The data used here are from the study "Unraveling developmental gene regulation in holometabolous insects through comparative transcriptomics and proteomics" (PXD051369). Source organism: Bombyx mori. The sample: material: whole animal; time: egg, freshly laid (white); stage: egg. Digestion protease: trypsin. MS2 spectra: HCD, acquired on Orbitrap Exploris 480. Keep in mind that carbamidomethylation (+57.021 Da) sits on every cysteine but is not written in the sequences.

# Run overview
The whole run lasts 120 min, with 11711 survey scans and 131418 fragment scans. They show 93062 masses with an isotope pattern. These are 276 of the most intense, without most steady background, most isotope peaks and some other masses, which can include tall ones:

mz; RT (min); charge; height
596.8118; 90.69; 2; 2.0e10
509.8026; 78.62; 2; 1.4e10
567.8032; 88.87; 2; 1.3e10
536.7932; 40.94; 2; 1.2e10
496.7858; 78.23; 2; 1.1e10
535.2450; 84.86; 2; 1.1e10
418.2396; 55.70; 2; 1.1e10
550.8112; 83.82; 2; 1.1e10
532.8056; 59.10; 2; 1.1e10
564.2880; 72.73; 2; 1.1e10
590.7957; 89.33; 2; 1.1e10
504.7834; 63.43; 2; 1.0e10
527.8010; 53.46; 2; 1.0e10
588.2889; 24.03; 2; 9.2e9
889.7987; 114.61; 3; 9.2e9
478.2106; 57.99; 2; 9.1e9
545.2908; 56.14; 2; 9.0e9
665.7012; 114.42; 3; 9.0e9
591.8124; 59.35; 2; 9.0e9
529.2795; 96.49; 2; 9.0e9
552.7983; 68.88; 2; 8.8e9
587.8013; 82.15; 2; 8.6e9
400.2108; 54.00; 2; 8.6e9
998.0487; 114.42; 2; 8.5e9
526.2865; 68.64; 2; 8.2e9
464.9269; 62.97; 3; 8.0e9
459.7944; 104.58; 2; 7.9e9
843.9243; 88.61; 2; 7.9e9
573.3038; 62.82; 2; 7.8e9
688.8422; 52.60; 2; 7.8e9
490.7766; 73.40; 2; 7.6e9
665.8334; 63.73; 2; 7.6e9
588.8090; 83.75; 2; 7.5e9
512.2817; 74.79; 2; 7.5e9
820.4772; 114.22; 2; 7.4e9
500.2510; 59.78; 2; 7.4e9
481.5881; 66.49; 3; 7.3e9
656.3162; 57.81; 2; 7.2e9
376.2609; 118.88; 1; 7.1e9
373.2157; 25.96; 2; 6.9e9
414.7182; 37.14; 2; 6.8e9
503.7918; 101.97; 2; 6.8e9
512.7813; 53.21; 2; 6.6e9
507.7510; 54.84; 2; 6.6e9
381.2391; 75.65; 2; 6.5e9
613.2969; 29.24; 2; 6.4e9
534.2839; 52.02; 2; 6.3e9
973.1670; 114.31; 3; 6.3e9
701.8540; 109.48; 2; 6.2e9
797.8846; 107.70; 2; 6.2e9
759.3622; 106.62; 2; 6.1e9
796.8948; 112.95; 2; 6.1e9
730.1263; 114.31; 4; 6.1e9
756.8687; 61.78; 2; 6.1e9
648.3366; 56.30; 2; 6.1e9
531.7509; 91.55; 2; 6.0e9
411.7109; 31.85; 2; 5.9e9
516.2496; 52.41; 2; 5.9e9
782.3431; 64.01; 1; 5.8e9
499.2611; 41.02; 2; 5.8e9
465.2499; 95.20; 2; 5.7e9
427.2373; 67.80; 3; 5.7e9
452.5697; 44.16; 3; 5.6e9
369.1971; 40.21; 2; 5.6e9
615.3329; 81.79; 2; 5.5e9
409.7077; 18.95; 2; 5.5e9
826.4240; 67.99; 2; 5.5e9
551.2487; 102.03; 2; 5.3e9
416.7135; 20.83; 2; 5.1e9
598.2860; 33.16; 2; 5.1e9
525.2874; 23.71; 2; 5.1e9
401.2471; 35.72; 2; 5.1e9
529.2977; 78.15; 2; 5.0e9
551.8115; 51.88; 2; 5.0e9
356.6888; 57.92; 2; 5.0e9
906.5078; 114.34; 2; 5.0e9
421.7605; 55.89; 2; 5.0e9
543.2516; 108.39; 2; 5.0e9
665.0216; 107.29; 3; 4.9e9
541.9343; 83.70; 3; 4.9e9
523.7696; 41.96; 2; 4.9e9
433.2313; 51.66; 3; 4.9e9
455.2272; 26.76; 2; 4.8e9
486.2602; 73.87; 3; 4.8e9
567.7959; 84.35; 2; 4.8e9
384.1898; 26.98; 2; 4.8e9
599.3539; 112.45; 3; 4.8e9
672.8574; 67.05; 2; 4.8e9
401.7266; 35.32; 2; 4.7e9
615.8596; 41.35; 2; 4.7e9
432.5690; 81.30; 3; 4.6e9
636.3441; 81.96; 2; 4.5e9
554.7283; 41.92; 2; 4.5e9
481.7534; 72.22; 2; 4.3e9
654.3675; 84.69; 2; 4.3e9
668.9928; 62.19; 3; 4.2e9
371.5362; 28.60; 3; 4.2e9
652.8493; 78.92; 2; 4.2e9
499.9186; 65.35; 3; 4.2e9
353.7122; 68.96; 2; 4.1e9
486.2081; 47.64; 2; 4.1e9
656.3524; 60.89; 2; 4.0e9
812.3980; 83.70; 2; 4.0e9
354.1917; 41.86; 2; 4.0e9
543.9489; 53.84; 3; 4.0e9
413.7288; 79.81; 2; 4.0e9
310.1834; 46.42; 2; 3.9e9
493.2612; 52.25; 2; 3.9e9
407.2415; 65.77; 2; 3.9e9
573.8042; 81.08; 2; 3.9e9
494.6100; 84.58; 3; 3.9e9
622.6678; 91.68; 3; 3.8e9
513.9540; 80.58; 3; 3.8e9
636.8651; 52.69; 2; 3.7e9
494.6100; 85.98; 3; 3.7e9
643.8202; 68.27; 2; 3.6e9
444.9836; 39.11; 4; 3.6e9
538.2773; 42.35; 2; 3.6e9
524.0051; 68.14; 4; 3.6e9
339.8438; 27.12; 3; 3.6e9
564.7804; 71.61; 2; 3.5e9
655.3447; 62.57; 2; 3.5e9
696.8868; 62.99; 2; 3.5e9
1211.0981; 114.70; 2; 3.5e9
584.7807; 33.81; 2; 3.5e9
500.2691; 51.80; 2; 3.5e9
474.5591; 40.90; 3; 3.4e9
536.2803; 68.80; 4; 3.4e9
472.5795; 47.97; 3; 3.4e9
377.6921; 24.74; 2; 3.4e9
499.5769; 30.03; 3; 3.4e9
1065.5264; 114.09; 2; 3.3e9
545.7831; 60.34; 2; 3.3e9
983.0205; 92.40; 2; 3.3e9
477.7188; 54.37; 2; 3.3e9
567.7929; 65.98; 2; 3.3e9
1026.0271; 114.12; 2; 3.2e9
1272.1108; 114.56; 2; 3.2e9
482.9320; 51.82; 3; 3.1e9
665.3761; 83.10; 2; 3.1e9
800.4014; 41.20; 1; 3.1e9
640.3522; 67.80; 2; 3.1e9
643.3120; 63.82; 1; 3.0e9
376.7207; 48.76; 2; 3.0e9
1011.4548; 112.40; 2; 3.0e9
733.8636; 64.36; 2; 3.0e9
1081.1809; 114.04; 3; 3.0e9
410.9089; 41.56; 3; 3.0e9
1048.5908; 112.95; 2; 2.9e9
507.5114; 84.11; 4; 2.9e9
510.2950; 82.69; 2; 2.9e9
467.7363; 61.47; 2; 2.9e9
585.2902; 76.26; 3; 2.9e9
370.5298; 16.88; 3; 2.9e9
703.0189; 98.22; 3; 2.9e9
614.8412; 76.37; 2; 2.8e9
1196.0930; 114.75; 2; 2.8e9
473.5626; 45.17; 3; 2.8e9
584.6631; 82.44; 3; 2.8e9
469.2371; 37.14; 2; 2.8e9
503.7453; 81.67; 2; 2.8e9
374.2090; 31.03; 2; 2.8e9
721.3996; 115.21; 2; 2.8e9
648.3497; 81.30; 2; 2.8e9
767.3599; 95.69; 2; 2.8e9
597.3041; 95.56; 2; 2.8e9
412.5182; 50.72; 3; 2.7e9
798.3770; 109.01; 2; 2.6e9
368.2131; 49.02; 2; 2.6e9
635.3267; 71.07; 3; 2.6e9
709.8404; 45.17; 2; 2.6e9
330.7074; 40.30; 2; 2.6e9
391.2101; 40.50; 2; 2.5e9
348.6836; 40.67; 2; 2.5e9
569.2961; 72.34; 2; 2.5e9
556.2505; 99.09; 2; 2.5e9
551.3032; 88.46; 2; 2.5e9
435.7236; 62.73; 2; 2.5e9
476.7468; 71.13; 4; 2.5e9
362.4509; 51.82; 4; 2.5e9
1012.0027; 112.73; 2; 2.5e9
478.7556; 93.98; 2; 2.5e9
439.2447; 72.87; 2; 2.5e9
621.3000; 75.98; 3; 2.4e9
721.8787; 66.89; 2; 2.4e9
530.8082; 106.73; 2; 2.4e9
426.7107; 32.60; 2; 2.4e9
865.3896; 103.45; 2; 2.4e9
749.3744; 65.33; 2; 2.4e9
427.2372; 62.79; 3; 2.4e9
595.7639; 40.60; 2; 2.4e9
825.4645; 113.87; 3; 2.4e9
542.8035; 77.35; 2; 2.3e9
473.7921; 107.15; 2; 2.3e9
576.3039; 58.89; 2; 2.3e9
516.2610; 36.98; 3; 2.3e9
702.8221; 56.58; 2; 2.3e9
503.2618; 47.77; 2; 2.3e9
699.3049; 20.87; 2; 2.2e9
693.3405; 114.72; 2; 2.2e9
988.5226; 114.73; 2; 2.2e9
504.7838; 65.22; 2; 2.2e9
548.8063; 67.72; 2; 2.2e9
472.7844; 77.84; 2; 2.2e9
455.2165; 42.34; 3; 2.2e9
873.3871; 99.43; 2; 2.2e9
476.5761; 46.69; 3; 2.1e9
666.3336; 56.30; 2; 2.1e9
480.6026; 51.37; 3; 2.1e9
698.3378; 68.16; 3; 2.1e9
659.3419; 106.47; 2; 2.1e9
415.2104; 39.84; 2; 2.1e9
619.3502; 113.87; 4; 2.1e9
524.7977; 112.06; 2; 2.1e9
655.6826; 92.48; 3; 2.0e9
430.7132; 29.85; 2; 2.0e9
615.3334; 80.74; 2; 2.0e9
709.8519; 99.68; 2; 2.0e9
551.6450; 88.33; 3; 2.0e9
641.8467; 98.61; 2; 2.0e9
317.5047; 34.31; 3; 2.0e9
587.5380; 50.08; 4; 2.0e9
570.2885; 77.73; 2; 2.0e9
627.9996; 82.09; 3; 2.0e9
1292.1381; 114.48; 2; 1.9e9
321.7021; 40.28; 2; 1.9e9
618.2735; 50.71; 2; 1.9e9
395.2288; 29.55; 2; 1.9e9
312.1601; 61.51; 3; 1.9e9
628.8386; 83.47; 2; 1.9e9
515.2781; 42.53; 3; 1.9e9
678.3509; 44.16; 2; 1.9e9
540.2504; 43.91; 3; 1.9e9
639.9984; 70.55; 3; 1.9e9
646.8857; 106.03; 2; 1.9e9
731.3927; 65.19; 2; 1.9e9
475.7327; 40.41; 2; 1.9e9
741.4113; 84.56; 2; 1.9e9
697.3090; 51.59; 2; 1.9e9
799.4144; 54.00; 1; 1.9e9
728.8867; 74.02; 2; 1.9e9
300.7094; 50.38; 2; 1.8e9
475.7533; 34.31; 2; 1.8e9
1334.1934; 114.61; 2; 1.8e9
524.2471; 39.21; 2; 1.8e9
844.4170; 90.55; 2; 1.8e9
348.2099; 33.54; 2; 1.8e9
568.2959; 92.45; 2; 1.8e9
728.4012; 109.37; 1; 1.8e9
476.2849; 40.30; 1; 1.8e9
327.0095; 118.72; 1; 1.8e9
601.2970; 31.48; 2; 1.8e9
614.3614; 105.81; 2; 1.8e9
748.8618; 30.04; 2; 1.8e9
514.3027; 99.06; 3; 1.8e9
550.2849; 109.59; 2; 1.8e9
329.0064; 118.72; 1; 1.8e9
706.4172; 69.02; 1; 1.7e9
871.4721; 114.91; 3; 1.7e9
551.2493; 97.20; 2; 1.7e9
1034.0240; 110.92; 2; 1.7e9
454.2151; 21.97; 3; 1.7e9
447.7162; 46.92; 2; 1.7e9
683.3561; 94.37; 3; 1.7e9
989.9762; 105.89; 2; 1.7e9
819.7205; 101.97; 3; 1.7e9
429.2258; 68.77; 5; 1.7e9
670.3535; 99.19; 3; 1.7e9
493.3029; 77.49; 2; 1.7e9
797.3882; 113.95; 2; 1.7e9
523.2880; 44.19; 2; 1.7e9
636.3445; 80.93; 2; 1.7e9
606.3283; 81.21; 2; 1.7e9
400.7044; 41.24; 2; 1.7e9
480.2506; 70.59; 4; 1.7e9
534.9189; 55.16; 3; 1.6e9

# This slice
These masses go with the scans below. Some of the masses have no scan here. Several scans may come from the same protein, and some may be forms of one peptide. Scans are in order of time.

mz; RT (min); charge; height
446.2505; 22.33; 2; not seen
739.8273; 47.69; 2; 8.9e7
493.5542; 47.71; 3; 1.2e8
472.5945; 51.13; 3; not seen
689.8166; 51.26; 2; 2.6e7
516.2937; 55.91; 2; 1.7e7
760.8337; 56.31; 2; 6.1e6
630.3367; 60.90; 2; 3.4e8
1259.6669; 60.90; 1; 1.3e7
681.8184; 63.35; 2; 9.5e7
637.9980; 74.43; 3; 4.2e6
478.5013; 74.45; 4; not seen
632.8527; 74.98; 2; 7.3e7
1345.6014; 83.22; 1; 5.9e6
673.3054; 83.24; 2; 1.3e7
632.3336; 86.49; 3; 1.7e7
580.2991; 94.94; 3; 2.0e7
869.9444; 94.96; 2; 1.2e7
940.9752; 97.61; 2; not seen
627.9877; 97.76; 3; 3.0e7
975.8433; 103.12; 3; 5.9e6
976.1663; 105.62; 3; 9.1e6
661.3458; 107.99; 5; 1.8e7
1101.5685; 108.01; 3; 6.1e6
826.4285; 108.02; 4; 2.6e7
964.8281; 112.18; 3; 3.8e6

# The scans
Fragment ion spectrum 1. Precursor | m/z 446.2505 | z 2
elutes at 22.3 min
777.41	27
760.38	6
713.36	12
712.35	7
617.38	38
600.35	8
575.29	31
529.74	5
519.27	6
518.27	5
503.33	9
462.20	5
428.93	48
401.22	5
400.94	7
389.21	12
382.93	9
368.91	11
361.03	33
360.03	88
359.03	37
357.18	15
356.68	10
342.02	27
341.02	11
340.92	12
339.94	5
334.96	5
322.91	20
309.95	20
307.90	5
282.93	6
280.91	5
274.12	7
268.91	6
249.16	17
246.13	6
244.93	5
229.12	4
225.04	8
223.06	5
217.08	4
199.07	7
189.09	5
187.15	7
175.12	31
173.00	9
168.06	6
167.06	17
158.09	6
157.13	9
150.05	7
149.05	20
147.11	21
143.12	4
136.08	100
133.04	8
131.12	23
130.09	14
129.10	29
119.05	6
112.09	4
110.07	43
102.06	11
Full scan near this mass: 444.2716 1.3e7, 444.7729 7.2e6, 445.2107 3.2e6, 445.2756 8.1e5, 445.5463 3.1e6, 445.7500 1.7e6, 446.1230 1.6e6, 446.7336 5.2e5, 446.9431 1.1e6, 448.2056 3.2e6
Possible peptides: {"LCNSLKR selected as M+1": 0.98}
Source protein: Phenoloxidase subunit 2 (Q27452)
Peak annotations: 617.38 y5, 175.12 y1, 777.41 y6, 389.21 y6(2+), 503.33 y4, 133.04 imm C(cam), 600.35 y5-17, 274.12 b2, 760.38 y6-17, 158.09 y1-17, 246.13 a2, 112.09 imm R-17

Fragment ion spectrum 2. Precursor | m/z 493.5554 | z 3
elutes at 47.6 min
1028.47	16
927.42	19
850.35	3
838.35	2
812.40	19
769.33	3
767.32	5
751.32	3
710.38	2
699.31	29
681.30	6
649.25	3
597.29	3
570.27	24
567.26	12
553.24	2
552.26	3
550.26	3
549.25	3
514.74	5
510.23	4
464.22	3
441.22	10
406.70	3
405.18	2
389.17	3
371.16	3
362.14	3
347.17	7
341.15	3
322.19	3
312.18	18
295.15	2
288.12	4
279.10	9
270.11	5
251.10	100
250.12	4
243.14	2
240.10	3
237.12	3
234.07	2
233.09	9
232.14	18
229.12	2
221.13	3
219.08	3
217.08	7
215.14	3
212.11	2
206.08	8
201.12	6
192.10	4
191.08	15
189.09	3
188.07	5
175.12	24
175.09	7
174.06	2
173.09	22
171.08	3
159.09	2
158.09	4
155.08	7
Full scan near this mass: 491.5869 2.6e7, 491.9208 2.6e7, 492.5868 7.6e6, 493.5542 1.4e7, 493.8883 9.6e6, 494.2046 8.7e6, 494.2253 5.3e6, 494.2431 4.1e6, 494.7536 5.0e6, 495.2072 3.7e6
Possible peptides: {"DYTATDLEEEHR": 0.99}
Source protein: Phenoloxidase subunit 2 (Q27452)
Peak annotations: 251.10 a2, 699.31 y5, 175.12 y1, 570.27 y4, 173.09 internal TA, 927.42 y7, 812.40 y6, 312.18 y2, 1028.47 y8, 441.22 y3, 279.10 b2, 217.08 internal TD, 155.08 internal TA-18, 201.12 internal DL-28, 681.30 y5-18, 270.11 internal ATD-18, 514.74 y8(2+), 288.12 internal ATD, 158.09 y1-17, 406.70 y6(2+), 215.14 internal LE-28, 552.26 y4-18, 362.14 b3-18, 464.22 y7(2+), 550.26 y9(2+), 389.17 internal TATD, 649.25 b6-18, 189.09 internal TD-28, 341.15 y5-18(2+), 229.12 internal DL, 243.14 internal LE, 295.15 y2-17, 553.24 y4-17

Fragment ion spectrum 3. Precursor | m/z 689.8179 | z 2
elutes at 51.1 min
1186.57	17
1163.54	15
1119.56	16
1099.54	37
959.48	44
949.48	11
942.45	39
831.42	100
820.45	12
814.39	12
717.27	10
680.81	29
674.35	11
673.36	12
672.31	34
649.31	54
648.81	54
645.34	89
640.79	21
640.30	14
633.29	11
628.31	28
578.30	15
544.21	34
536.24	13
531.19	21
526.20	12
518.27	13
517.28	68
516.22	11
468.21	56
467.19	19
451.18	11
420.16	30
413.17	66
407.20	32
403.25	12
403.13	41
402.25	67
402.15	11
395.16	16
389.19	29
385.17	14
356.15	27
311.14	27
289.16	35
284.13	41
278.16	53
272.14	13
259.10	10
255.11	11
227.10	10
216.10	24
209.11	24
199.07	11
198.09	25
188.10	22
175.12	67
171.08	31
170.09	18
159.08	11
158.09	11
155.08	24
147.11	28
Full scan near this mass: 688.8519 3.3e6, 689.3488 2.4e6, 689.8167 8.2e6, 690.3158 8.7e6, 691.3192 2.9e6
Possible peptides: {"QSGM[Oxidation]QWQDLNR": 0.99}
Source protein: Phenoloxidase subunit 2 (Q27452)
Peak annotations: 831.42 y6, 645.34 y5, 517.28 y4, 402.25 y3, 175.12 y1, 959.48 y7, 403.13 b4-17, 942.45 y7-17, 1099.54 y9-64, 289.16 y2, 420.16 b4, 680.81 precursor-18(2+), 628.31 y5-17, 198.09 b2-18, 216.10 b2, 188.10 a2, 531.19 b5-17, 1186.57 y10-64, 1163.54 y9, 272.14 y2-17, 814.39 y6-17, 199.07 b2-17, 255.11 b3-18, 402.15 b4-18, 158.09 y1-17, 717.27 b6-17

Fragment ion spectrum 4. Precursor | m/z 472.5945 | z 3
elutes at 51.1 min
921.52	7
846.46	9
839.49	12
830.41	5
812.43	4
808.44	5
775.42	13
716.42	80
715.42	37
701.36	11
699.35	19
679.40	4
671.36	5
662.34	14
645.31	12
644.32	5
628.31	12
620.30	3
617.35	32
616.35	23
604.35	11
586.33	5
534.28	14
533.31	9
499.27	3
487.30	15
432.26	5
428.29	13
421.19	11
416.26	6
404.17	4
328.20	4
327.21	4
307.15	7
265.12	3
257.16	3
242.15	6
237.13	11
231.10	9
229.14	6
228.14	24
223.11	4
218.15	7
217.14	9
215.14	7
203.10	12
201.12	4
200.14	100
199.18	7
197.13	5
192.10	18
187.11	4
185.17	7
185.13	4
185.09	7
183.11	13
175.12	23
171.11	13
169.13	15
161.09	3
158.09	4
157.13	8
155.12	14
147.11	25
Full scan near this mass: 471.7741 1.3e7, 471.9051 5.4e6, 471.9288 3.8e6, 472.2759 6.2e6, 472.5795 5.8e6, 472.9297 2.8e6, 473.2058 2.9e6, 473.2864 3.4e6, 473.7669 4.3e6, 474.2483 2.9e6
Possible peptides: {"RNVEEAIATGTVR": 0.90}
Source protein: Phenoloxidase subunit 2 (Q27452)
Peak annotations: 175.12 y1, 699.35 b6, 628.31 b5, 604.35 y6, 533.31 y5, 432.26 y4, 586.33 y6-18, 158.09 y1-17, 812.43 b7, 257.16 y2-17, 499.27 b4
Further peaks fit a co-eluting peptide: VAIQINCK, 2+, precursor 473.27. Ions: 147.11 y1, 171.11 b2, 307.15 y2, 421.19 y3, 534.28 y4, 662.34 y5, 775.42 y6, 846.46 y7

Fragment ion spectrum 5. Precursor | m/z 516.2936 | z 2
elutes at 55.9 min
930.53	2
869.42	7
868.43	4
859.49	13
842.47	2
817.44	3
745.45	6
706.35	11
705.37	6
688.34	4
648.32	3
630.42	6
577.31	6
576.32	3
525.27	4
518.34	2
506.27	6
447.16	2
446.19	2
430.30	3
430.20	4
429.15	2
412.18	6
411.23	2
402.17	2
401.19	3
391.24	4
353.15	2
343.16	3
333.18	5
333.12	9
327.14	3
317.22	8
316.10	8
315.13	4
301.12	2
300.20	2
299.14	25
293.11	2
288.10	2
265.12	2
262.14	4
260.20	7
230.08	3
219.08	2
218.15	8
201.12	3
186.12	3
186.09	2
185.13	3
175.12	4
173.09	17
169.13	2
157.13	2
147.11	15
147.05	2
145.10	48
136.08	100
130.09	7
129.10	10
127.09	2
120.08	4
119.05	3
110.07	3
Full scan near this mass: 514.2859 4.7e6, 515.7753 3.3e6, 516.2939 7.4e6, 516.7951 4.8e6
Possible peptides: {"TANDLSIVAK": 0.99}
Source protein: Phenoloxidase subunit 2 (Q27452)
Peak annotations: 145.10 a2, 173.09 b2, 147.11 y1, 859.49 y8, 129.10 y1-18, 218.15 y2, 317.22 y3, 130.09 y1-17, 745.45 y7, 630.42 y6, 430.20 internal NDLS, 343.16 internal NDL, 201.12 y2-17, 430.30 y4, 842.47 y8-17, 930.53 y9, 300.20 y3-17, 301.12 internal AND, 402.17 b4

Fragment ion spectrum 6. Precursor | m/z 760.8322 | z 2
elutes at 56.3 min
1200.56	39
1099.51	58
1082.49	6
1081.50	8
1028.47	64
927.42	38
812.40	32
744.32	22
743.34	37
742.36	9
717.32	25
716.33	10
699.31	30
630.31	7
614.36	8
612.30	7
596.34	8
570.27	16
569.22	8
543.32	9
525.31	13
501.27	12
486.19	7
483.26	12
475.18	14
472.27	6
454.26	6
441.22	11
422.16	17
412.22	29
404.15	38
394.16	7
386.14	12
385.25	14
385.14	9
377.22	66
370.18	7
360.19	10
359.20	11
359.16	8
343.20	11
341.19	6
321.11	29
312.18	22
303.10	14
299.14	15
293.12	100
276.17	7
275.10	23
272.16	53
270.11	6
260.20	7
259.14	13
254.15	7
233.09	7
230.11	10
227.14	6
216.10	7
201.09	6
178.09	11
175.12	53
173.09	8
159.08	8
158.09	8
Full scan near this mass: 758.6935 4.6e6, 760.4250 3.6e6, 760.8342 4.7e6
Against scan 2, this peptide measures about 42.01 Da heavier. The peaks in common include scan 2's y1, y2, y3, y4, y5, y6, y7 and y8. Moved by the same mass: scan 2's b2 to 321.11.
Possible peptides: {"[Acetyl]-DYTATDLEEEHR": 0.80}
Source protein: Phenoloxidase subunit 2 (Q27452), if the peptide is right
Peak annotations: 293.12 a2, 1028.47 y8, 1099.51 y9, 175.12 y1, 1200.56 y10, 927.42 y7, 404.15 b3-18, 812.40 y6, 699.31 y5, 321.11 b2, 312.18 y2, 422.16 b3, 570.27 y4, 475.18 b4-18, 303.10 b2-18, 441.22 y3, 158.09 y1-17, 173.09 internal TA, 1081.50 y9-18, 1082.49 y9-17

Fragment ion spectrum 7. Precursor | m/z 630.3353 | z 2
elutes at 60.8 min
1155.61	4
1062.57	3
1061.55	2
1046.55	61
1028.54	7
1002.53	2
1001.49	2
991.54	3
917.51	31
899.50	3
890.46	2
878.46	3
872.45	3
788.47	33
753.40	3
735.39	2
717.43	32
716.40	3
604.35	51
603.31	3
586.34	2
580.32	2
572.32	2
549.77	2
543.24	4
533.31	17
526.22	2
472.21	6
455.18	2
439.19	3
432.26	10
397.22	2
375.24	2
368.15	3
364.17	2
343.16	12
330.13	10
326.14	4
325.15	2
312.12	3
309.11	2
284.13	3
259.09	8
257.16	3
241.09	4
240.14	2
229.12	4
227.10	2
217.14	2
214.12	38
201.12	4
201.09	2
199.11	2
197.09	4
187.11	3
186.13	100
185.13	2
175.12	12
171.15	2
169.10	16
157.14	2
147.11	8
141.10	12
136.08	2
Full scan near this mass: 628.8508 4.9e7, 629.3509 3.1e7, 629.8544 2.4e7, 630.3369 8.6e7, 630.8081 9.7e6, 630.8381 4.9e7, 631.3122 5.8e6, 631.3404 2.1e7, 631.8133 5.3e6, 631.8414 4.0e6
Compared with scan 4, the neutral mass is about 156.11 Da lighter. Recurring here: that scan's y1, y4, y5 and y6. Moved by the same mass: scan 4's b4 to 343.16 (b3 here), b5 to 472.21 (b4 here), b6 to 543.24 (b5 here).
Possible peptides: {"NVEEAIATGTVR": 0.99}
Source protein: Phenoloxidase subunit 2 (Q27452)
Peak annotations: 186.13 a2, 1046.55 y10, 604.35 y6, 214.12 b2, 788.47 y8, 717.43 y7, 917.51 y9, 533.31 y5, 175.12 y1, 343.16 b3, 330.13 internal EEA, 432.26 y4, 259.09 internal EE, 1028.54 y10-18, 472.21 b4, 229.12 internal VE, 201.12 internal TV, 326.14 b3-17, 543.24 b5, 197.09 b2-17, 241.09 internal EE-18, 899.50 y9-18, 312.12 internal EEA-18, 257.16 y2-17, 455.18 b4-17, 157.14 internal AI-28, 586.34 y6-18, 201.09 internal EA, 375.24 y3, 325.15 b3-18, 526.22 b5-17, 185.13 internal AI

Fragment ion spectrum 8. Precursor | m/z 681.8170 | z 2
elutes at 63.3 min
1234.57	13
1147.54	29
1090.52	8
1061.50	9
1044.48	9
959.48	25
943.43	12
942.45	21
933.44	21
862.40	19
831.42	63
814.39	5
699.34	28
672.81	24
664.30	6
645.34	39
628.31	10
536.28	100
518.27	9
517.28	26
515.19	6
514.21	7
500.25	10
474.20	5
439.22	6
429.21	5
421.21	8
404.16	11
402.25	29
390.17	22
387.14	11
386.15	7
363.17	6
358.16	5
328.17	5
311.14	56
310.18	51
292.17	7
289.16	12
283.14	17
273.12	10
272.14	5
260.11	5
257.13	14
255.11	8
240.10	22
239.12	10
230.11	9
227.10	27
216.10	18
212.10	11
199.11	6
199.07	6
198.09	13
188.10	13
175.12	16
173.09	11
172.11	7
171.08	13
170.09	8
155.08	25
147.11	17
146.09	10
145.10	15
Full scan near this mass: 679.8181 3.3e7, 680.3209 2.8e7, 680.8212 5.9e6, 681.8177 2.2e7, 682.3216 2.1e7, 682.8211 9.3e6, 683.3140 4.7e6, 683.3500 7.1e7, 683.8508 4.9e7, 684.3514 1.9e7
Against scan 3, this peptide measures about 16.00 Da lighter. The peaks in common include scan 3's b2, y1, y2, y3, y4, y5, y6 and y7. Shifted by that mass: that scan's b4 to 404.16, y9 to 1147.54.
Possible peptides: {"QSGMQWQDLNR": 0.99}
Source protein: Phenoloxidase subunit 2 (Q27452)
Peak annotations: 831.42 y6, 645.34 y5, 402.25 y3, 1147.54 y9, 517.28 y4, 959.48 y7, 672.81 precursor-18(2+), 942.45 y7-17, 216.10 b2, 175.12 y1, 188.10 a2, 198.09 b2-18, 1234.57 y10, 289.16 y2, 404.16 b4, 387.14 b4-17, 273.12 b3, 500.25 y4-17, 628.31 y5-17, 255.11 b3-18, 1090.52 y8, 514.21 b5-18, 386.15 b4-18, 515.19 b5-17, 199.07 b2-17, 814.39 y6-17, 272.14 y2-17, 260.11 internal MQ

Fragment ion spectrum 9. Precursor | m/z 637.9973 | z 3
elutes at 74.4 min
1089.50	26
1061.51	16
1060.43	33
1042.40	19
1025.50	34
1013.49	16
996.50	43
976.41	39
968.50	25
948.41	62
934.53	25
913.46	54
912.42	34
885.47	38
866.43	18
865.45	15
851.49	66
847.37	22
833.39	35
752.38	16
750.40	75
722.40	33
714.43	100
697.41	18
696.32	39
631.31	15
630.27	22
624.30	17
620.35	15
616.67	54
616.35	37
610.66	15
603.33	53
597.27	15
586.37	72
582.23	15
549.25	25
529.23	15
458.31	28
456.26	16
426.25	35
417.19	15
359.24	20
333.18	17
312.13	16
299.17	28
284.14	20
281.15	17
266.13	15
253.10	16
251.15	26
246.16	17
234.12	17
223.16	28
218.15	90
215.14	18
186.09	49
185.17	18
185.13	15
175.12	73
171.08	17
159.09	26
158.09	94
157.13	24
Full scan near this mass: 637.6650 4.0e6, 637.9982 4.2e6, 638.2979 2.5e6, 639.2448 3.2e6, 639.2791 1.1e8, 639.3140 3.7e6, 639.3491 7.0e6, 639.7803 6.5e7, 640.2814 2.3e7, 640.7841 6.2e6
Possible peptides: {"RGELFFYM[Oxidation]HQQVIAR selected as M+1": 0.99}
Source protein: Phenoloxidase subunit 2 (Q27452)
Peak annotations: 714.43 y6, 158.09 y1-17, 750.40 b6, 175.12 y1, 586.37 y5, 851.49 y7, 913.46 b7, 603.33 b5, 996.50 b8-64, 885.47 a7, 426.25 y7(2+), 722.40 a6, 458.31 y4, 934.53 y8-64, 359.24 y3, 246.16 y2, 456.26 b4

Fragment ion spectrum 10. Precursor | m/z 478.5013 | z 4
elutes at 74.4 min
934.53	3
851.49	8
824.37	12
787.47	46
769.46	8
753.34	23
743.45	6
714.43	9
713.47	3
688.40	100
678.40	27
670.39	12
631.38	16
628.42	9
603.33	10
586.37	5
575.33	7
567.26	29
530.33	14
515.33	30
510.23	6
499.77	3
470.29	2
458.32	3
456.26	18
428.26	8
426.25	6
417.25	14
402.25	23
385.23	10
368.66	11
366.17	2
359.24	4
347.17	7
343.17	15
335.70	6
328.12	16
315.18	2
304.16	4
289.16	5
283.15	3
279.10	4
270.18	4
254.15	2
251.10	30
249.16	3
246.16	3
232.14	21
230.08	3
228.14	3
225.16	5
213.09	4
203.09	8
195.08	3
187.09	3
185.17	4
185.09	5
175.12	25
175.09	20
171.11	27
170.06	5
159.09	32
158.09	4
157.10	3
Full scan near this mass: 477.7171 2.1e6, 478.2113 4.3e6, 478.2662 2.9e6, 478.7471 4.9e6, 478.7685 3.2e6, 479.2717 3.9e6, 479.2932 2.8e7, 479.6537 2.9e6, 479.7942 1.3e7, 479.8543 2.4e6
Possible peptides: {"RGELFFYM[Oxidation]HQQVIAR": 0.90}
Source protein: Phenoloxidase subunit 2 (Q27452)
Peak annotations: 175.12 y1, 456.26 b4, 343.17 b3, 603.33 b5, 714.43 y6, 428.26 a4, 851.49 y7, 575.33 a5, 426.25 y7(2+), 586.37 y5, 359.24 y3, 158.09 y1-17, 499.77 y8(2+), 246.16 y2, 934.53 y8-64, 315.18 a3

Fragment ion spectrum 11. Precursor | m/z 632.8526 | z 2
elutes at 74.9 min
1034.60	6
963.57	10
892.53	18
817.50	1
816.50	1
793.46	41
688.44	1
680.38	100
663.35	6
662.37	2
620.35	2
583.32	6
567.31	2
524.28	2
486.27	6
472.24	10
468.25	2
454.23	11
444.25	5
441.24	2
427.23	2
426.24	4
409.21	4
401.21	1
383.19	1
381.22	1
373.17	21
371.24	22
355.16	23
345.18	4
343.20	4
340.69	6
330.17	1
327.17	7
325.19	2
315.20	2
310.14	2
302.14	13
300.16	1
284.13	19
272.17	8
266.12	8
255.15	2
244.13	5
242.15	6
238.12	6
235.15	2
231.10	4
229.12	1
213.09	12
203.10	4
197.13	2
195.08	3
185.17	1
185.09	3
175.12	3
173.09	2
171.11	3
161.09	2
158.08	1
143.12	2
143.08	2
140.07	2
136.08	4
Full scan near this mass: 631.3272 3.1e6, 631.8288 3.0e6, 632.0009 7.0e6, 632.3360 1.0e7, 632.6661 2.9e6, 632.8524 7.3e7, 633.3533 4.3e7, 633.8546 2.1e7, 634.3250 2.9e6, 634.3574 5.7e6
Possible peptides: {"ETAAVIPPDVPR": 0.99}
Source protein: Phenoloxidase subunit 2 (Q27452)
Peak annotations: 680.38 y6, 793.46 y7, 355.16 b4-18, 371.24 y3, 373.17 b4, 284.13 b3-18, 892.53 y8, 302.14 b3, 213.09 b2-18, 454.23 b5-18, 472.24 b5, 963.57 y9, 272.17 y2, 486.27 y4, 242.15 internal AAV, 583.32 y5, 1034.60 y10, 663.35 y6-17, 340.69 y6(2+), 244.13 internal TAA, 444.25 a5, 231.10 b2, 343.20 internal TAAV, 409.21 internal PPDV, 203.10 a2, 345.18 a4, 175.12 y1, 171.11 internal AV, 310.14 internal PPD, 143.08 internal AA, 143.12 internal AV-28, 567.31 b6-18, 197.13 internal VP, 255.15 y2-17, 173.09 internal TA, 662.37 y6-18

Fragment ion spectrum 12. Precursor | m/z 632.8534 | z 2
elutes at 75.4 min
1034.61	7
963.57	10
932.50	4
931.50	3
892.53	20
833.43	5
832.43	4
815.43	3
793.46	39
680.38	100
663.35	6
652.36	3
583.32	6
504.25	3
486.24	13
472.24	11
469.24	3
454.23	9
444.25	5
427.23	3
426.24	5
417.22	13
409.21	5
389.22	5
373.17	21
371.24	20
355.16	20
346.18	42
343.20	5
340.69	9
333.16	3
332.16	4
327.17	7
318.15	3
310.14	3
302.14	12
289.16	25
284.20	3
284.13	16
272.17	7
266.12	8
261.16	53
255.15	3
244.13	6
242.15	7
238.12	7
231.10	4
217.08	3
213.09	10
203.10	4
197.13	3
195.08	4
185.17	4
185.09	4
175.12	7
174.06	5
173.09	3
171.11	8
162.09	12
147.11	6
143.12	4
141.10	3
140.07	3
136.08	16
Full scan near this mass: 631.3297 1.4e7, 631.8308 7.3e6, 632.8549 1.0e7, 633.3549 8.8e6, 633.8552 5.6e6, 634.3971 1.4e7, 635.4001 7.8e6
Same precursor as scan 11. The peaks in common include that scan's y3, y5, y6, y6(2+), y7, y8, y9 and y10.
Possible peptides: {"ETAAVIPPDVPR": 0.99}
Source protein: Phenoloxidase subunit 2 (Q27452)
Peak annotations: 680.38 y6, 793.46 y7, 373.17 b4, 371.24 y3, 355.16 b4-18, 892.53 y8, 284.13 b3-18, 302.14 b3, 472.24 b5, 963.57 y9, 213.09 b2-18, 340.69 y6(2+), 454.23 b5-18, 171.11 internal AV, 272.17 y2, 175.12 y1, 1034.61 y10, 242.15 internal AAV, 244.13 internal TAA, 663.35 y6-17, 583.32 y5, 409.21 internal PPDV, 444.25 a5, 343.20 internal TAAV, 231.10 b2, 143.12 internal AV-28, 203.10 a2, 469.24 y4-17, 310.14 internal PPD, 197.13 internal VP, 255.15 y2-17, 173.09 internal TA

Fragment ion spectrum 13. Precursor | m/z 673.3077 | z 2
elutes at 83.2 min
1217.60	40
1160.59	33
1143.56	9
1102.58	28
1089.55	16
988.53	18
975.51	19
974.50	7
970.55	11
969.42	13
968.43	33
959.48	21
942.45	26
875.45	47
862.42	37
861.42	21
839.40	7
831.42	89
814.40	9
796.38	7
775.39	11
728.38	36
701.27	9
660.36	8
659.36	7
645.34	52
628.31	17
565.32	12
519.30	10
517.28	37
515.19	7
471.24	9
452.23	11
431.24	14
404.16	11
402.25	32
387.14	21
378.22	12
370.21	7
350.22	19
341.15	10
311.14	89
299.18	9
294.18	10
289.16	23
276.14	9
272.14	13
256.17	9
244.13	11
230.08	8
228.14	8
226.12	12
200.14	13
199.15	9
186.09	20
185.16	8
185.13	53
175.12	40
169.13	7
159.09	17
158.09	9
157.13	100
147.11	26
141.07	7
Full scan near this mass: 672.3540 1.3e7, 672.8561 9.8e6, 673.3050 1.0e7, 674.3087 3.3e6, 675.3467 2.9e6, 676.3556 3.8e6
Relative to scan 8, the neutral mass is about 17.02 Da lighter. Recurring here: scan 8's y1, y2, y3, y4, y5, y6 and y7. Moved by the same mass: that scan's b4 to 387.14.
Possible peptides: {"[Gln->pyro-Glu]-QSGMQWQDLNR": 0.99}
Source protein: Phenoloxidase subunit 2 (Q27452)
Peak annotations: 831.42 y6, 645.34 y5, 175.12 y1, 517.28 y4, 402.25 y3, 942.45 y7-17, 289.16 y2, 959.48 y7, 387.14 b4, 628.31 y5-17, 159.09 imm W, 272.14 y2-17, 404.16 internal SGMQ, 158.09 y1-17, 471.24 y7-18(2+), 701.27 b6, 515.19 b5
Further peaks fit a co-eluting peptide: AIANLSDLDHFK, 2+, precursor 672.36. Ions: 147.11 y1, 185.13 b2, 256.17 b3, 294.18 y2, 370.21 b4, 431.24 y3, 659.36 y5, 861.42 y7, 974.50 y8

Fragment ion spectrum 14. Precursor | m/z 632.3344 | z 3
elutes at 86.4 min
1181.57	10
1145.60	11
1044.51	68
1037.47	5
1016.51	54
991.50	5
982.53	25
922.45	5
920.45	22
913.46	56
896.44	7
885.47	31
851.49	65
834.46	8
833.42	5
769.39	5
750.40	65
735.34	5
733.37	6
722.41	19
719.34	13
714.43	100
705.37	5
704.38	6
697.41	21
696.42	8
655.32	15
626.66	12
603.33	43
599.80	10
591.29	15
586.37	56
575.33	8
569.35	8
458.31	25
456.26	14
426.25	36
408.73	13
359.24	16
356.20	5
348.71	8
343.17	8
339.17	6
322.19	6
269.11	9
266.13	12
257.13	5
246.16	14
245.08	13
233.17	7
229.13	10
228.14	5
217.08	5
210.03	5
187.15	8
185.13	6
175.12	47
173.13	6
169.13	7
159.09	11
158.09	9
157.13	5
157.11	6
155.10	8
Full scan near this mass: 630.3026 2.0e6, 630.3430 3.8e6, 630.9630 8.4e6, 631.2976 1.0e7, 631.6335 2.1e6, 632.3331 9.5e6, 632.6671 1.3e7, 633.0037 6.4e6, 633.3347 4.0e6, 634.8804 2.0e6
Against scan 10, the neutral mass is about 15.99 Da lighter. The peaks in common include that scan's b5, y1, y2, y3, y5, y6, y7 and y7(2+).
Possible peptides: {"RGELFFYMHQQVIAR": 0.99}
Source protein: Phenoloxidase subunit 2 (Q27452)
Peak annotations: 714.43 y6, 1044.51 b8, 851.49 y7, 750.40 b6, 586.37 y5, 913.46 b7, 1016.51 a8, 175.12 y1, 603.33 b5, 426.25 y7(2+), 885.47 a7, 458.31 y4, 982.53 y8, 697.41 y6-17, 722.41 a6, 359.24 y3, 655.32 b10(2+), 591.29 b9(2+), 456.26 b4, 246.16 y2, 719.34 b11(2+), 626.66 precursor-17(3+), 266.13 internal HQ, 1145.60 y9, 1181.57 b9, 229.13 y2-17, 158.09 y1-17, 269.11 internal MH, 834.46 y7-17, 569.35 y5-17, 343.17 b3, 575.33 a5, 896.44 b7-17, 185.13 internal IA, 733.37 b6-17, 157.11 y1-18, 157.13 internal IA-28, 356.20 internal QQV, 257.13 internal QQ, 228.14 internal QV

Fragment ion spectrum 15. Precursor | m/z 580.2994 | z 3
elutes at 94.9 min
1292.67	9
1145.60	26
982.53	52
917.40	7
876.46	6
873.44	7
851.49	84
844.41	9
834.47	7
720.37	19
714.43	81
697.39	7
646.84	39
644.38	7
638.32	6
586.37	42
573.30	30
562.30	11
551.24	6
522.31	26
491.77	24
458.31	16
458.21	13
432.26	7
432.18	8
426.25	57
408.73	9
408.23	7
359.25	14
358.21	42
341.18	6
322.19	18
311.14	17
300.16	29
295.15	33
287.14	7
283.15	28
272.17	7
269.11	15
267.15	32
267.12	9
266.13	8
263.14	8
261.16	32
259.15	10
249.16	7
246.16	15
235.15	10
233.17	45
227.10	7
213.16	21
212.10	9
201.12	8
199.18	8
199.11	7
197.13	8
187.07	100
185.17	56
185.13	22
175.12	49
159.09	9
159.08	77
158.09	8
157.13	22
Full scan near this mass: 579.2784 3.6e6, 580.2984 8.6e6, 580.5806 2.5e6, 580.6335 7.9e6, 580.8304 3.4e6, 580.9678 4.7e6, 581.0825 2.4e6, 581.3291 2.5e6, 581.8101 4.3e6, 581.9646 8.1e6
Compared with scan 14, this peptide measures about 156.11 Da lighter. Recurring here: scan 14's y2, y4, y5, y6, y7, y7(2+), y8 and y9. Moved by the same mass: that scan's b3 to 187.07 (b2 here), b4 to 300.16 (b3 here).
Possible peptides: {"GELFFYMHQQVIAR": 0.99}
Source protein: Phenoloxidase subunit 2 (Q27452)
Peak annotations: 187.07 b2, 851.49 y7, 714.43 y6, 159.08 a2, 426.25 y7(2+), 185.17 internal VI-28, 982.53 y8, 175.12 y1, 233.17 internal LF-28, 586.37 y5, 646.84 y10(2+), 295.15 internal FF, 267.15 internal FF-28, 261.16 internal LF, 573.30 y9(2+), 300.16 b3, 283.15 internal FY-28, 1145.60 y9, 491.77 y8(2+), 185.13 internal IA, 157.13 internal IA-28, 213.16 internal VI, 720.37 y11(2+), 311.14 internal FY, 458.31 y4, 269.11 internal MH, 246.16 y2, 458.21 internal FFY, 1292.67 y10, 266.13 internal HQ, 158.09 y1-17, 408.23 internal LFF, 834.47 y7-17, 638.32 y10-17(2+)

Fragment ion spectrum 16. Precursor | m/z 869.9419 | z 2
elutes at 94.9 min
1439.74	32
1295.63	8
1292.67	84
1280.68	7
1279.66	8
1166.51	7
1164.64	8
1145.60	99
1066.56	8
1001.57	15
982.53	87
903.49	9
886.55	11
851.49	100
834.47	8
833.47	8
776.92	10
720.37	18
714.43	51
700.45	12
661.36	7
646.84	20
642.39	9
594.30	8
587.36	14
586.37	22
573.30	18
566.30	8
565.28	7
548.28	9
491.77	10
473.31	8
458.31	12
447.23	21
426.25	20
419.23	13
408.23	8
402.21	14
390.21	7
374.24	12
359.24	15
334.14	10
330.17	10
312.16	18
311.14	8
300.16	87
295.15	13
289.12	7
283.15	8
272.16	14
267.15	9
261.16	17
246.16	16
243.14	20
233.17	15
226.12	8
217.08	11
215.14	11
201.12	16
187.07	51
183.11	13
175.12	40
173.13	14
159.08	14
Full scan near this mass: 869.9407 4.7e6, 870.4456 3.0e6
Same neutral mass as scan 15, in a different charge state and at about the same time. The peaks in common include scan 15's y7(2+), y8, y8(2+), y9, y9(2+), y10, y10(2+) and y11(2+).
Possible peptides: {"GELFFYMHQQVIAR": 0.99}
Source protein: Phenoloxidase subunit 2 (Q27452)
Peak annotations: 851.49 y7, 1145.60 y9, 300.16 b3, 982.53 y8, 1292.67 y10, 187.07 b2, 714.43 y6, 175.12 y1, 1439.74 y11, 586.37 y5, 447.23 b4, 426.25 y7(2+), 243.14 internal EL, 646.84 y10(2+), 720.37 y11(2+), 573.30 y9(2+), 261.16 internal LF, 246.16 y2, 359.24 y3, 233.17 internal LF-28, 159.08 a2, 272.16 a3, 295.15 internal FF, 419.23 a4, 458.31 y4, 215.14 internal EL-28, 491.77 y8(2+), 776.92 y12(2+), 267.15 internal FF-28, 834.47 y7-17, 408.23 internal LFF, 566.30 a5, 594.30 b5, 390.21 internal ELF

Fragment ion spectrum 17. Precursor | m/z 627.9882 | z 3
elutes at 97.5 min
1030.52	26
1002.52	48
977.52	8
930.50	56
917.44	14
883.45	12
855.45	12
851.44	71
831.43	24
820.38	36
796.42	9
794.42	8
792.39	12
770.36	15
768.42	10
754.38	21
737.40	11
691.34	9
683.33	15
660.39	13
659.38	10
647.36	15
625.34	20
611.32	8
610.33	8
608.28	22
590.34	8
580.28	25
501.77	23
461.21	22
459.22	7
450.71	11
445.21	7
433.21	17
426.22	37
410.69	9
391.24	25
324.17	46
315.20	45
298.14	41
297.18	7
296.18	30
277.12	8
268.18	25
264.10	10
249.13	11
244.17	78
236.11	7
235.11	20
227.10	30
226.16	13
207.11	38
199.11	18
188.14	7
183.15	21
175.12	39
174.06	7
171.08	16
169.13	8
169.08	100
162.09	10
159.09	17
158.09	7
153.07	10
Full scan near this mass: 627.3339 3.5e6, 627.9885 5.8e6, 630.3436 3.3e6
Possible peptides: {"FSNWREPIPEAYFPK selected as M+1": 0.99}
Source protein: Phenoloxidase subunit 2 (Q27452)
Peak annotations: 244.17 y2, 851.44 y7, 1002.52 a8, 298.14 internal PEA, 207.11 a2, 426.22 y7(2+), 820.38 b6, 1030.52 b8, 391.24 y3, 608.28 internal PEAYF, 461.21 internal PEAY, 754.38 y6, 625.34 y5, 235.11 b2, 159.09 imm W, 917.44 b7, 226.16 y2-18, 450.71 b7-17(2+), 691.34 b5, 410.69 b6(2+), 459.22 b7(2+)

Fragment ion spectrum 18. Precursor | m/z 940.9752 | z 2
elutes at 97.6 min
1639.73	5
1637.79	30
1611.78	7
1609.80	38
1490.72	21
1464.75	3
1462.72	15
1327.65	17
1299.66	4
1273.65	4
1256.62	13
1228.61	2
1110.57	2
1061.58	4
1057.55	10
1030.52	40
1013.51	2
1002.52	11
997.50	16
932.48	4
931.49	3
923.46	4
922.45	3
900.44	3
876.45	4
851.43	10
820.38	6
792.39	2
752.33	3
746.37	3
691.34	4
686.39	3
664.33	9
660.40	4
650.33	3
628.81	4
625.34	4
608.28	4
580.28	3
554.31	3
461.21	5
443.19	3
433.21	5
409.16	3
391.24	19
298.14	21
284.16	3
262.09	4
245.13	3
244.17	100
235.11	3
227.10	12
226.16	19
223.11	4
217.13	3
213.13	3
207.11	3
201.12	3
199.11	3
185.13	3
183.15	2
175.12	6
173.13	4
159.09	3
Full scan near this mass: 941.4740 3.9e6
Possible peptides: {"FSNWREPIPEAYFPK": 0.99}
Source protein: Phenoloxidase subunit 2 (Q27452)
Peak annotations: 244.17 y2, 1030.52 b8, 1609.80 a13, 1637.79 b13, 298.14 internal PEA, 1490.72 b12, 391.24 y3, 226.16 y2-18, 1327.65 b11, 1462.72 a12, 1256.62 b10, 227.10 internal EP, 1002.52 a8, 851.43 y7, 664.33 b11(2+), 820.38 b6, 461.21 internal PEAY, 628.81 b10(2+), 625.34 y5, 691.34 b5, 1061.58 y9, 608.28 internal PEAYF, 1299.66 a11, 199.11 internal EP-28, 245.13 internal FP, 554.31 y4, 159.09 imm W, 217.13 internal FP-28, 207.11 a2, 235.11 b2, 1228.61 a10, 792.39 a6

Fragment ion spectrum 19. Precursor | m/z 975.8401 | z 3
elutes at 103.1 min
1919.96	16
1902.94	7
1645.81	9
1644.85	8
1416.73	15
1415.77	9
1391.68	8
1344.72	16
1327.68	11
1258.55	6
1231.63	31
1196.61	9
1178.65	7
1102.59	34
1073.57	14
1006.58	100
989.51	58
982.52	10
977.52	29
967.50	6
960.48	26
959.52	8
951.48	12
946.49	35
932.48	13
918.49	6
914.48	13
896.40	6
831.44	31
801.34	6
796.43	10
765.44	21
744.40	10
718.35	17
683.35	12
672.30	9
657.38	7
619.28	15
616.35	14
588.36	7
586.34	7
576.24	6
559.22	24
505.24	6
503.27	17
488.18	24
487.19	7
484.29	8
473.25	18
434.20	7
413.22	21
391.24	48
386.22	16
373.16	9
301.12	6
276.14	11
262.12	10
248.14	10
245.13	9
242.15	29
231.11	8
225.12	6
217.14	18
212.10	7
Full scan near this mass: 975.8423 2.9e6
Possible peptides: {"LPNGQTRPLDIDTLGNM[Oxidation]LESSALSPNR": 0.90}
Source protein: Phenoloxidase subunit 2 (Q27452)
Peak annotations: 831.44 y8, 960.48 y9, 473.25 y4, 386.22 y3, 1073.57 y10, 796.43 b15(2+), 744.40 y7, 1391.68 y13, 586.34 y5, 657.38 y6

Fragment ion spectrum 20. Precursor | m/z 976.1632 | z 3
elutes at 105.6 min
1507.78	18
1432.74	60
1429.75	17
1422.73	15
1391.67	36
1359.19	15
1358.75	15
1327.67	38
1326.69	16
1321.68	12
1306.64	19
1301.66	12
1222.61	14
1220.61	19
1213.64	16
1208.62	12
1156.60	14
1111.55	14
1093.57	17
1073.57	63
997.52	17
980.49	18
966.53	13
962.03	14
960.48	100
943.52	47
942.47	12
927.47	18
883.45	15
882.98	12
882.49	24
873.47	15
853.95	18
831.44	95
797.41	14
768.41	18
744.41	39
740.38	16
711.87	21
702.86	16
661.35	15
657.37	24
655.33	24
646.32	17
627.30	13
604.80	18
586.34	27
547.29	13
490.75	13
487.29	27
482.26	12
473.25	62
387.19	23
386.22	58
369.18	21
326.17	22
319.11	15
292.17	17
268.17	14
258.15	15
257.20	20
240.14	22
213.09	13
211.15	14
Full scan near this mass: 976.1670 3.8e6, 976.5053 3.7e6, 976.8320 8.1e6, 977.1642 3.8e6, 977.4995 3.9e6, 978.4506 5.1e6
Relative to scan 19, the neutral mass is about 0.97 Da heavier. The peaks in common include scan 19's y4, y5, y6, y7, y8, y9, y10 and y13.
Possible peptides: {"LPN[Deamidated]GQTRPLDIDTLGNM[Oxidation]LESSALSPNR": 0.85, "LPNGQ[Deamidated]TRPLDIDTLGNM[Oxidation]LESSALSPNR": 0.05}
Source protein: Phenoloxidase subunit 2 (Q27452)
Peak annotations (first sequence): 960.48 y9, 831.44 y8, 1073.57 y10, 473.25 y4, 386.22 y3, 744.41 y7, 1327.67 y13-64, 1391.67 y13, 586.34 y5, 657.37 y6, 326.17 b3, 711.87 b13(2+), 1220.61 y11, 927.47 b17(2+), 853.95 b16(2+), 768.41 b7, 1093.57 b10, 702.86 b13-18(2+), 1422.73 b13, 661.35 b12(2+), 319.11 internal GNM[Oxidation], 211.15 b2, 1156.60 y11-64, 547.29 b10(2+), 213.09 internal PN[Deamidated], 1208.62 y22(2+), 942.47 y9-18, 1321.68 b12

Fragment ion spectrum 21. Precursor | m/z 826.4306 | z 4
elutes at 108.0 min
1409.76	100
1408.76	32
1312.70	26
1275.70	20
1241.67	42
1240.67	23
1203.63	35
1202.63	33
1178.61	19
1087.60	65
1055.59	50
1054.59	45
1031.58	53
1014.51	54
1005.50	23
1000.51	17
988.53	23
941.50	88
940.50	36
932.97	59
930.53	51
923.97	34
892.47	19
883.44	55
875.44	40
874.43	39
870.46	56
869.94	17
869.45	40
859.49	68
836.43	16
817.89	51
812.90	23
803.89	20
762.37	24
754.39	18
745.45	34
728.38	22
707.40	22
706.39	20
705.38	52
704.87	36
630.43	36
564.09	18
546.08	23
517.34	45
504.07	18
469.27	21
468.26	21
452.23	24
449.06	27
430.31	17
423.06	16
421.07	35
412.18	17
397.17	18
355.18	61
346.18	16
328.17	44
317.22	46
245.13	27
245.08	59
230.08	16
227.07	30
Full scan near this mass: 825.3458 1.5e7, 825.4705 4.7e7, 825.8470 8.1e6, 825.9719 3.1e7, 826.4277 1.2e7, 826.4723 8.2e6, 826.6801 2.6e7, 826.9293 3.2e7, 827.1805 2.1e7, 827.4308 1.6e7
Relative to scan 5, this peptide measures about 2271.12 Da heavier. Recurring here: scan 5's y3, y4, y6, y7, y8 and y9.
Possible peptides: {"EDIGINLHHYHWHLVYPFTANDLSIVAK": 0.90}
Source protein: Phenoloxidase subunit 2 (Q27452)
Peak annotations: 859.49 y8, 245.08 b2, 932.97 b15(2+), 883.44 b14(2+), 1014.51 b16(2+), 1031.58 y10, 817.89 b13-18(2+), 930.53 y9, 317.22 y3, 517.34 y5, 328.17 internal PFT-18, 875.44 b8-17, 630.43 y6, 923.97 b15-18(2+), 745.45 y7, 227.07 b2-18, 1005.50 b16-18(2+), 1275.70 y12, 892.47 b8, 397.17 b4-18, 430.31 y4, 346.18 internal PFT

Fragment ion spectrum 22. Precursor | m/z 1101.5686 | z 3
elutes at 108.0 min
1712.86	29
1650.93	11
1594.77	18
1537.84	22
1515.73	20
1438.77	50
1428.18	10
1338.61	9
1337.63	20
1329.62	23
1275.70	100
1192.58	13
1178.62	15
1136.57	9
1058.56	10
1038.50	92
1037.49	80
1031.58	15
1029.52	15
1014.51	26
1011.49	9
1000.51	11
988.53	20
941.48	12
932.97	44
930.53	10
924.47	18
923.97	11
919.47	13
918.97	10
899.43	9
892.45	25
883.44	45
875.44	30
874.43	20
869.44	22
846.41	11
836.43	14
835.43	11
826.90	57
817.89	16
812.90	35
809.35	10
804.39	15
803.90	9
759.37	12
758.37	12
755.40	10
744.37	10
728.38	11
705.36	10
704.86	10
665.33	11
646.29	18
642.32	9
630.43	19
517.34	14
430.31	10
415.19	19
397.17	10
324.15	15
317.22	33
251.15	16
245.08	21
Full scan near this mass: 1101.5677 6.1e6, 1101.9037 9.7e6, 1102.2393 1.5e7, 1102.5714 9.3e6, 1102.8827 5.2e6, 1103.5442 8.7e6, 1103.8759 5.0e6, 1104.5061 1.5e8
The same neutral mass as scan 21, at another charge and at about the same time. The peaks in common include that scan's b16(2+), y3, y4, y5, y6, y9, y10 and y12.
Possible peptides: {"EDIGINLHHYHWHLVYPFTANDLSIVAK": 0.98}
Source protein: Phenoloxidase subunit 2 (Q27452)
Peak annotations: 1275.70 y12, 826.90 b13(2+), 1438.77 y13, 883.44 b14(2+), 932.97 b15(2+), 317.22 y3, 1014.51 b16(2+), 892.45 b8, 1537.84 y14, 245.08 b2, 1515.73 b12, 415.19 b4, 630.43 y6, 646.29 internal PFTAND, 924.47 b15-17(2+), 251.15 internal LH, 817.89 b13-18(2+), 1029.52 b9, 324.15 internal HW, 1031.58 y10, 517.34 y5, 1192.58 b10, 758.37 b12(2+), 1650.93 y15, 665.33 b11(2+), 923.97 b15-18(2+), 755.40 b7, 1058.56 y27(3+), 397.17 b4-18, 930.53 y9, 430.31 y4, 642.32 b6, 1136.57 b18(2+)

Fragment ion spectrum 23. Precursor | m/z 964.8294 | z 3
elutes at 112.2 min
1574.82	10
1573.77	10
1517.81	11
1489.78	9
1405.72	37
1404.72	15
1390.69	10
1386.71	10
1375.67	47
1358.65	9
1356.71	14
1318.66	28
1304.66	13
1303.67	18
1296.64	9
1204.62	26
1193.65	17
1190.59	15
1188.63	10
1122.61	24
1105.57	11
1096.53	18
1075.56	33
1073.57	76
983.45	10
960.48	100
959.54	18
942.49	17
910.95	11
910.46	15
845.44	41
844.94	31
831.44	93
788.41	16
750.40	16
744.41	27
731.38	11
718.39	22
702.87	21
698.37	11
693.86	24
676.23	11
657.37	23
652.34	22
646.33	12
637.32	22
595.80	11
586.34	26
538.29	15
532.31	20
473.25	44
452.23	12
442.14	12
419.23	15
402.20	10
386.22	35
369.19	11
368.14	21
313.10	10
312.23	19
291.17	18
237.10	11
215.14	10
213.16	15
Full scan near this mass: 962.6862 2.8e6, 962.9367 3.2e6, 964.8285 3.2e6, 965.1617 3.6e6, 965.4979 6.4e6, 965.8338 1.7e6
Possible peptides: {"LPN[Ammonia-loss]GQTRPLDIDTLGNMLESSALSPNR": 0.45, "LPNGQ[Ammonia-loss]TRPLDIDTLGNMLESSALSPNR": 0.25}
Source protein: Phenoloxidase subunit 2 (Q27452), if the peptide is right
Peak annotations (first sequence): 960.48 y9, 831.44 y8, 1073.57 y10, 1375.67 y13, 473.25 y4, 845.44 b16(2+) M+1, 386.22 y3, 1075.56 b10, 844.94 b16(2+), 1318.66 y12, 744.41 y7, 1204.62 y11, 586.34 y5, 693.86 b13-18(2+), 657.37 y6, 652.34 b12(2+), 702.87 b13(2+), 1303.67 b12, 750.40 b7, 1404.72 b13, 538.29 b10(2+), 910.46 b17(2+), 369.19 y3-17, 1517.81 b14, 215.14 internal TL, 1574.82 b15, 1386.71 b13-18, 1188.63 b11, 1358.65 y13-17

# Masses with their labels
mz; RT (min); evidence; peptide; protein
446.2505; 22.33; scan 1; LCNSLKR selected as M+1; Phenoloxidase subunit 2 (Q27452)
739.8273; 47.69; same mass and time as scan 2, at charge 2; DYTATDLEEEHR; Phenoloxidase subunit 2 (Q27452)
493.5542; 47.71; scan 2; DYTATDLEEEHR; Phenoloxidase subunit 2 (Q27452)
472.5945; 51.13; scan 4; RNVEEAIATGTVR; Phenoloxidase subunit 2 (Q27452)
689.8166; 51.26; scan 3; QSGM[Oxidation]QWQDLNR; Phenoloxidase subunit 2 (Q27452)
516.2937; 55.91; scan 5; TANDLSIVAK; Phenoloxidase subunit 2 (Q27452)
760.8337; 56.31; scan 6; [Acetyl]-DYTATDLEEEHR (uncertain); Phenoloxidase subunit 2 (Q27452), if the peptide is right
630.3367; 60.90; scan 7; NVEEAIATGTVR; Phenoloxidase subunit 2 (Q27452)
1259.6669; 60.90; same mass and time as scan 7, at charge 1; NVEEAIATGTVR; Phenoloxidase subunit 2 (Q27452)
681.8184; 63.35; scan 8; QSGMQWQDLNR; Phenoloxidase subunit 2 (Q27452)
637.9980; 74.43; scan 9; RGELFFYM[Oxidation]HQQVIAR selected as M+1; Phenoloxidase subunit 2 (Q27452)
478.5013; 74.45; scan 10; RGELFFYM[Oxidation]HQQVIAR; Phenoloxidase subunit 2 (Q27452)
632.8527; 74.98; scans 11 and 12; ETAAVIPPDVPR; Phenoloxidase subunit 2 (Q27452)
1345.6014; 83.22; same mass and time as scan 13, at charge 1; [Gln->pyro-Glu]-QSGMQWQDLNR; Phenoloxidase subunit 2 (Q27452)
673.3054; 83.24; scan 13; [Gln->pyro-Glu]-QSGMQWQDLNR; Phenoloxidase subunit 2 (Q27452)
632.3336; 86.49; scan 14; RGELFFYMHQQVIAR; Phenoloxidase subunit 2 (Q27452)
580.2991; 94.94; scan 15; GELFFYMHQQVIAR; Phenoloxidase subunit 2 (Q27452)
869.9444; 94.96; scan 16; GELFFYMHQQVIAR; Phenoloxidase subunit 2 (Q27452)
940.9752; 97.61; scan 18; FSNWREPIPEAYFPK; Phenoloxidase subunit 2 (Q27452)
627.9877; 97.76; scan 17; FSNWREPIPEAYFPK selected as M+1; Phenoloxidase subunit 2 (Q27452)
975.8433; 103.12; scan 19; LPNGQTRPLDIDTLGNM[Oxidation]LESSALSPNR; Phenoloxidase subunit 2 (Q27452)
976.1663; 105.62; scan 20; LPN[Deamidated]GQTRPLDIDTLGNM[Oxidation]LESSALSPNR (site uncertain); Phenoloxidase subunit 2 (Q27452)
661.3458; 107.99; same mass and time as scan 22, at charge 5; EDIGINLHHYHWHLVYPFTANDLSIVAK; Phenoloxidase subunit 2 (Q27452)
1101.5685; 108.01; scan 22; EDIGINLHHYHWHLVYPFTANDLSIVAK; Phenoloxidase subunit 2 (Q27452)
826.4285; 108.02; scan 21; EDIGINLHHYHWHLVYPFTANDLSIVAK; Phenoloxidase subunit 2 (Q27452)
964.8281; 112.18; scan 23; LPN[Ammonia-loss]GQTRPLDIDTLGNMLESSALSPNR (only a guess); Phenoloxidase subunit 2 (Q27452), if the peptide is right

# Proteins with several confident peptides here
- Scans 1, 2, 3, 4, 5, 7, 8, 9, 10, 11, 12, 13, 14, 15, 16, 17, 18, 19, 20, 21 and 22: 12 peptides of Phenoloxidase subunit 2 (Q27452). These scans cover residues 169-180, 188-199, 205-232, 235-249, 255-261, 265-279, 293-303 and 320-359 of its 693 residues. Scans 6 and 23 may belong here too.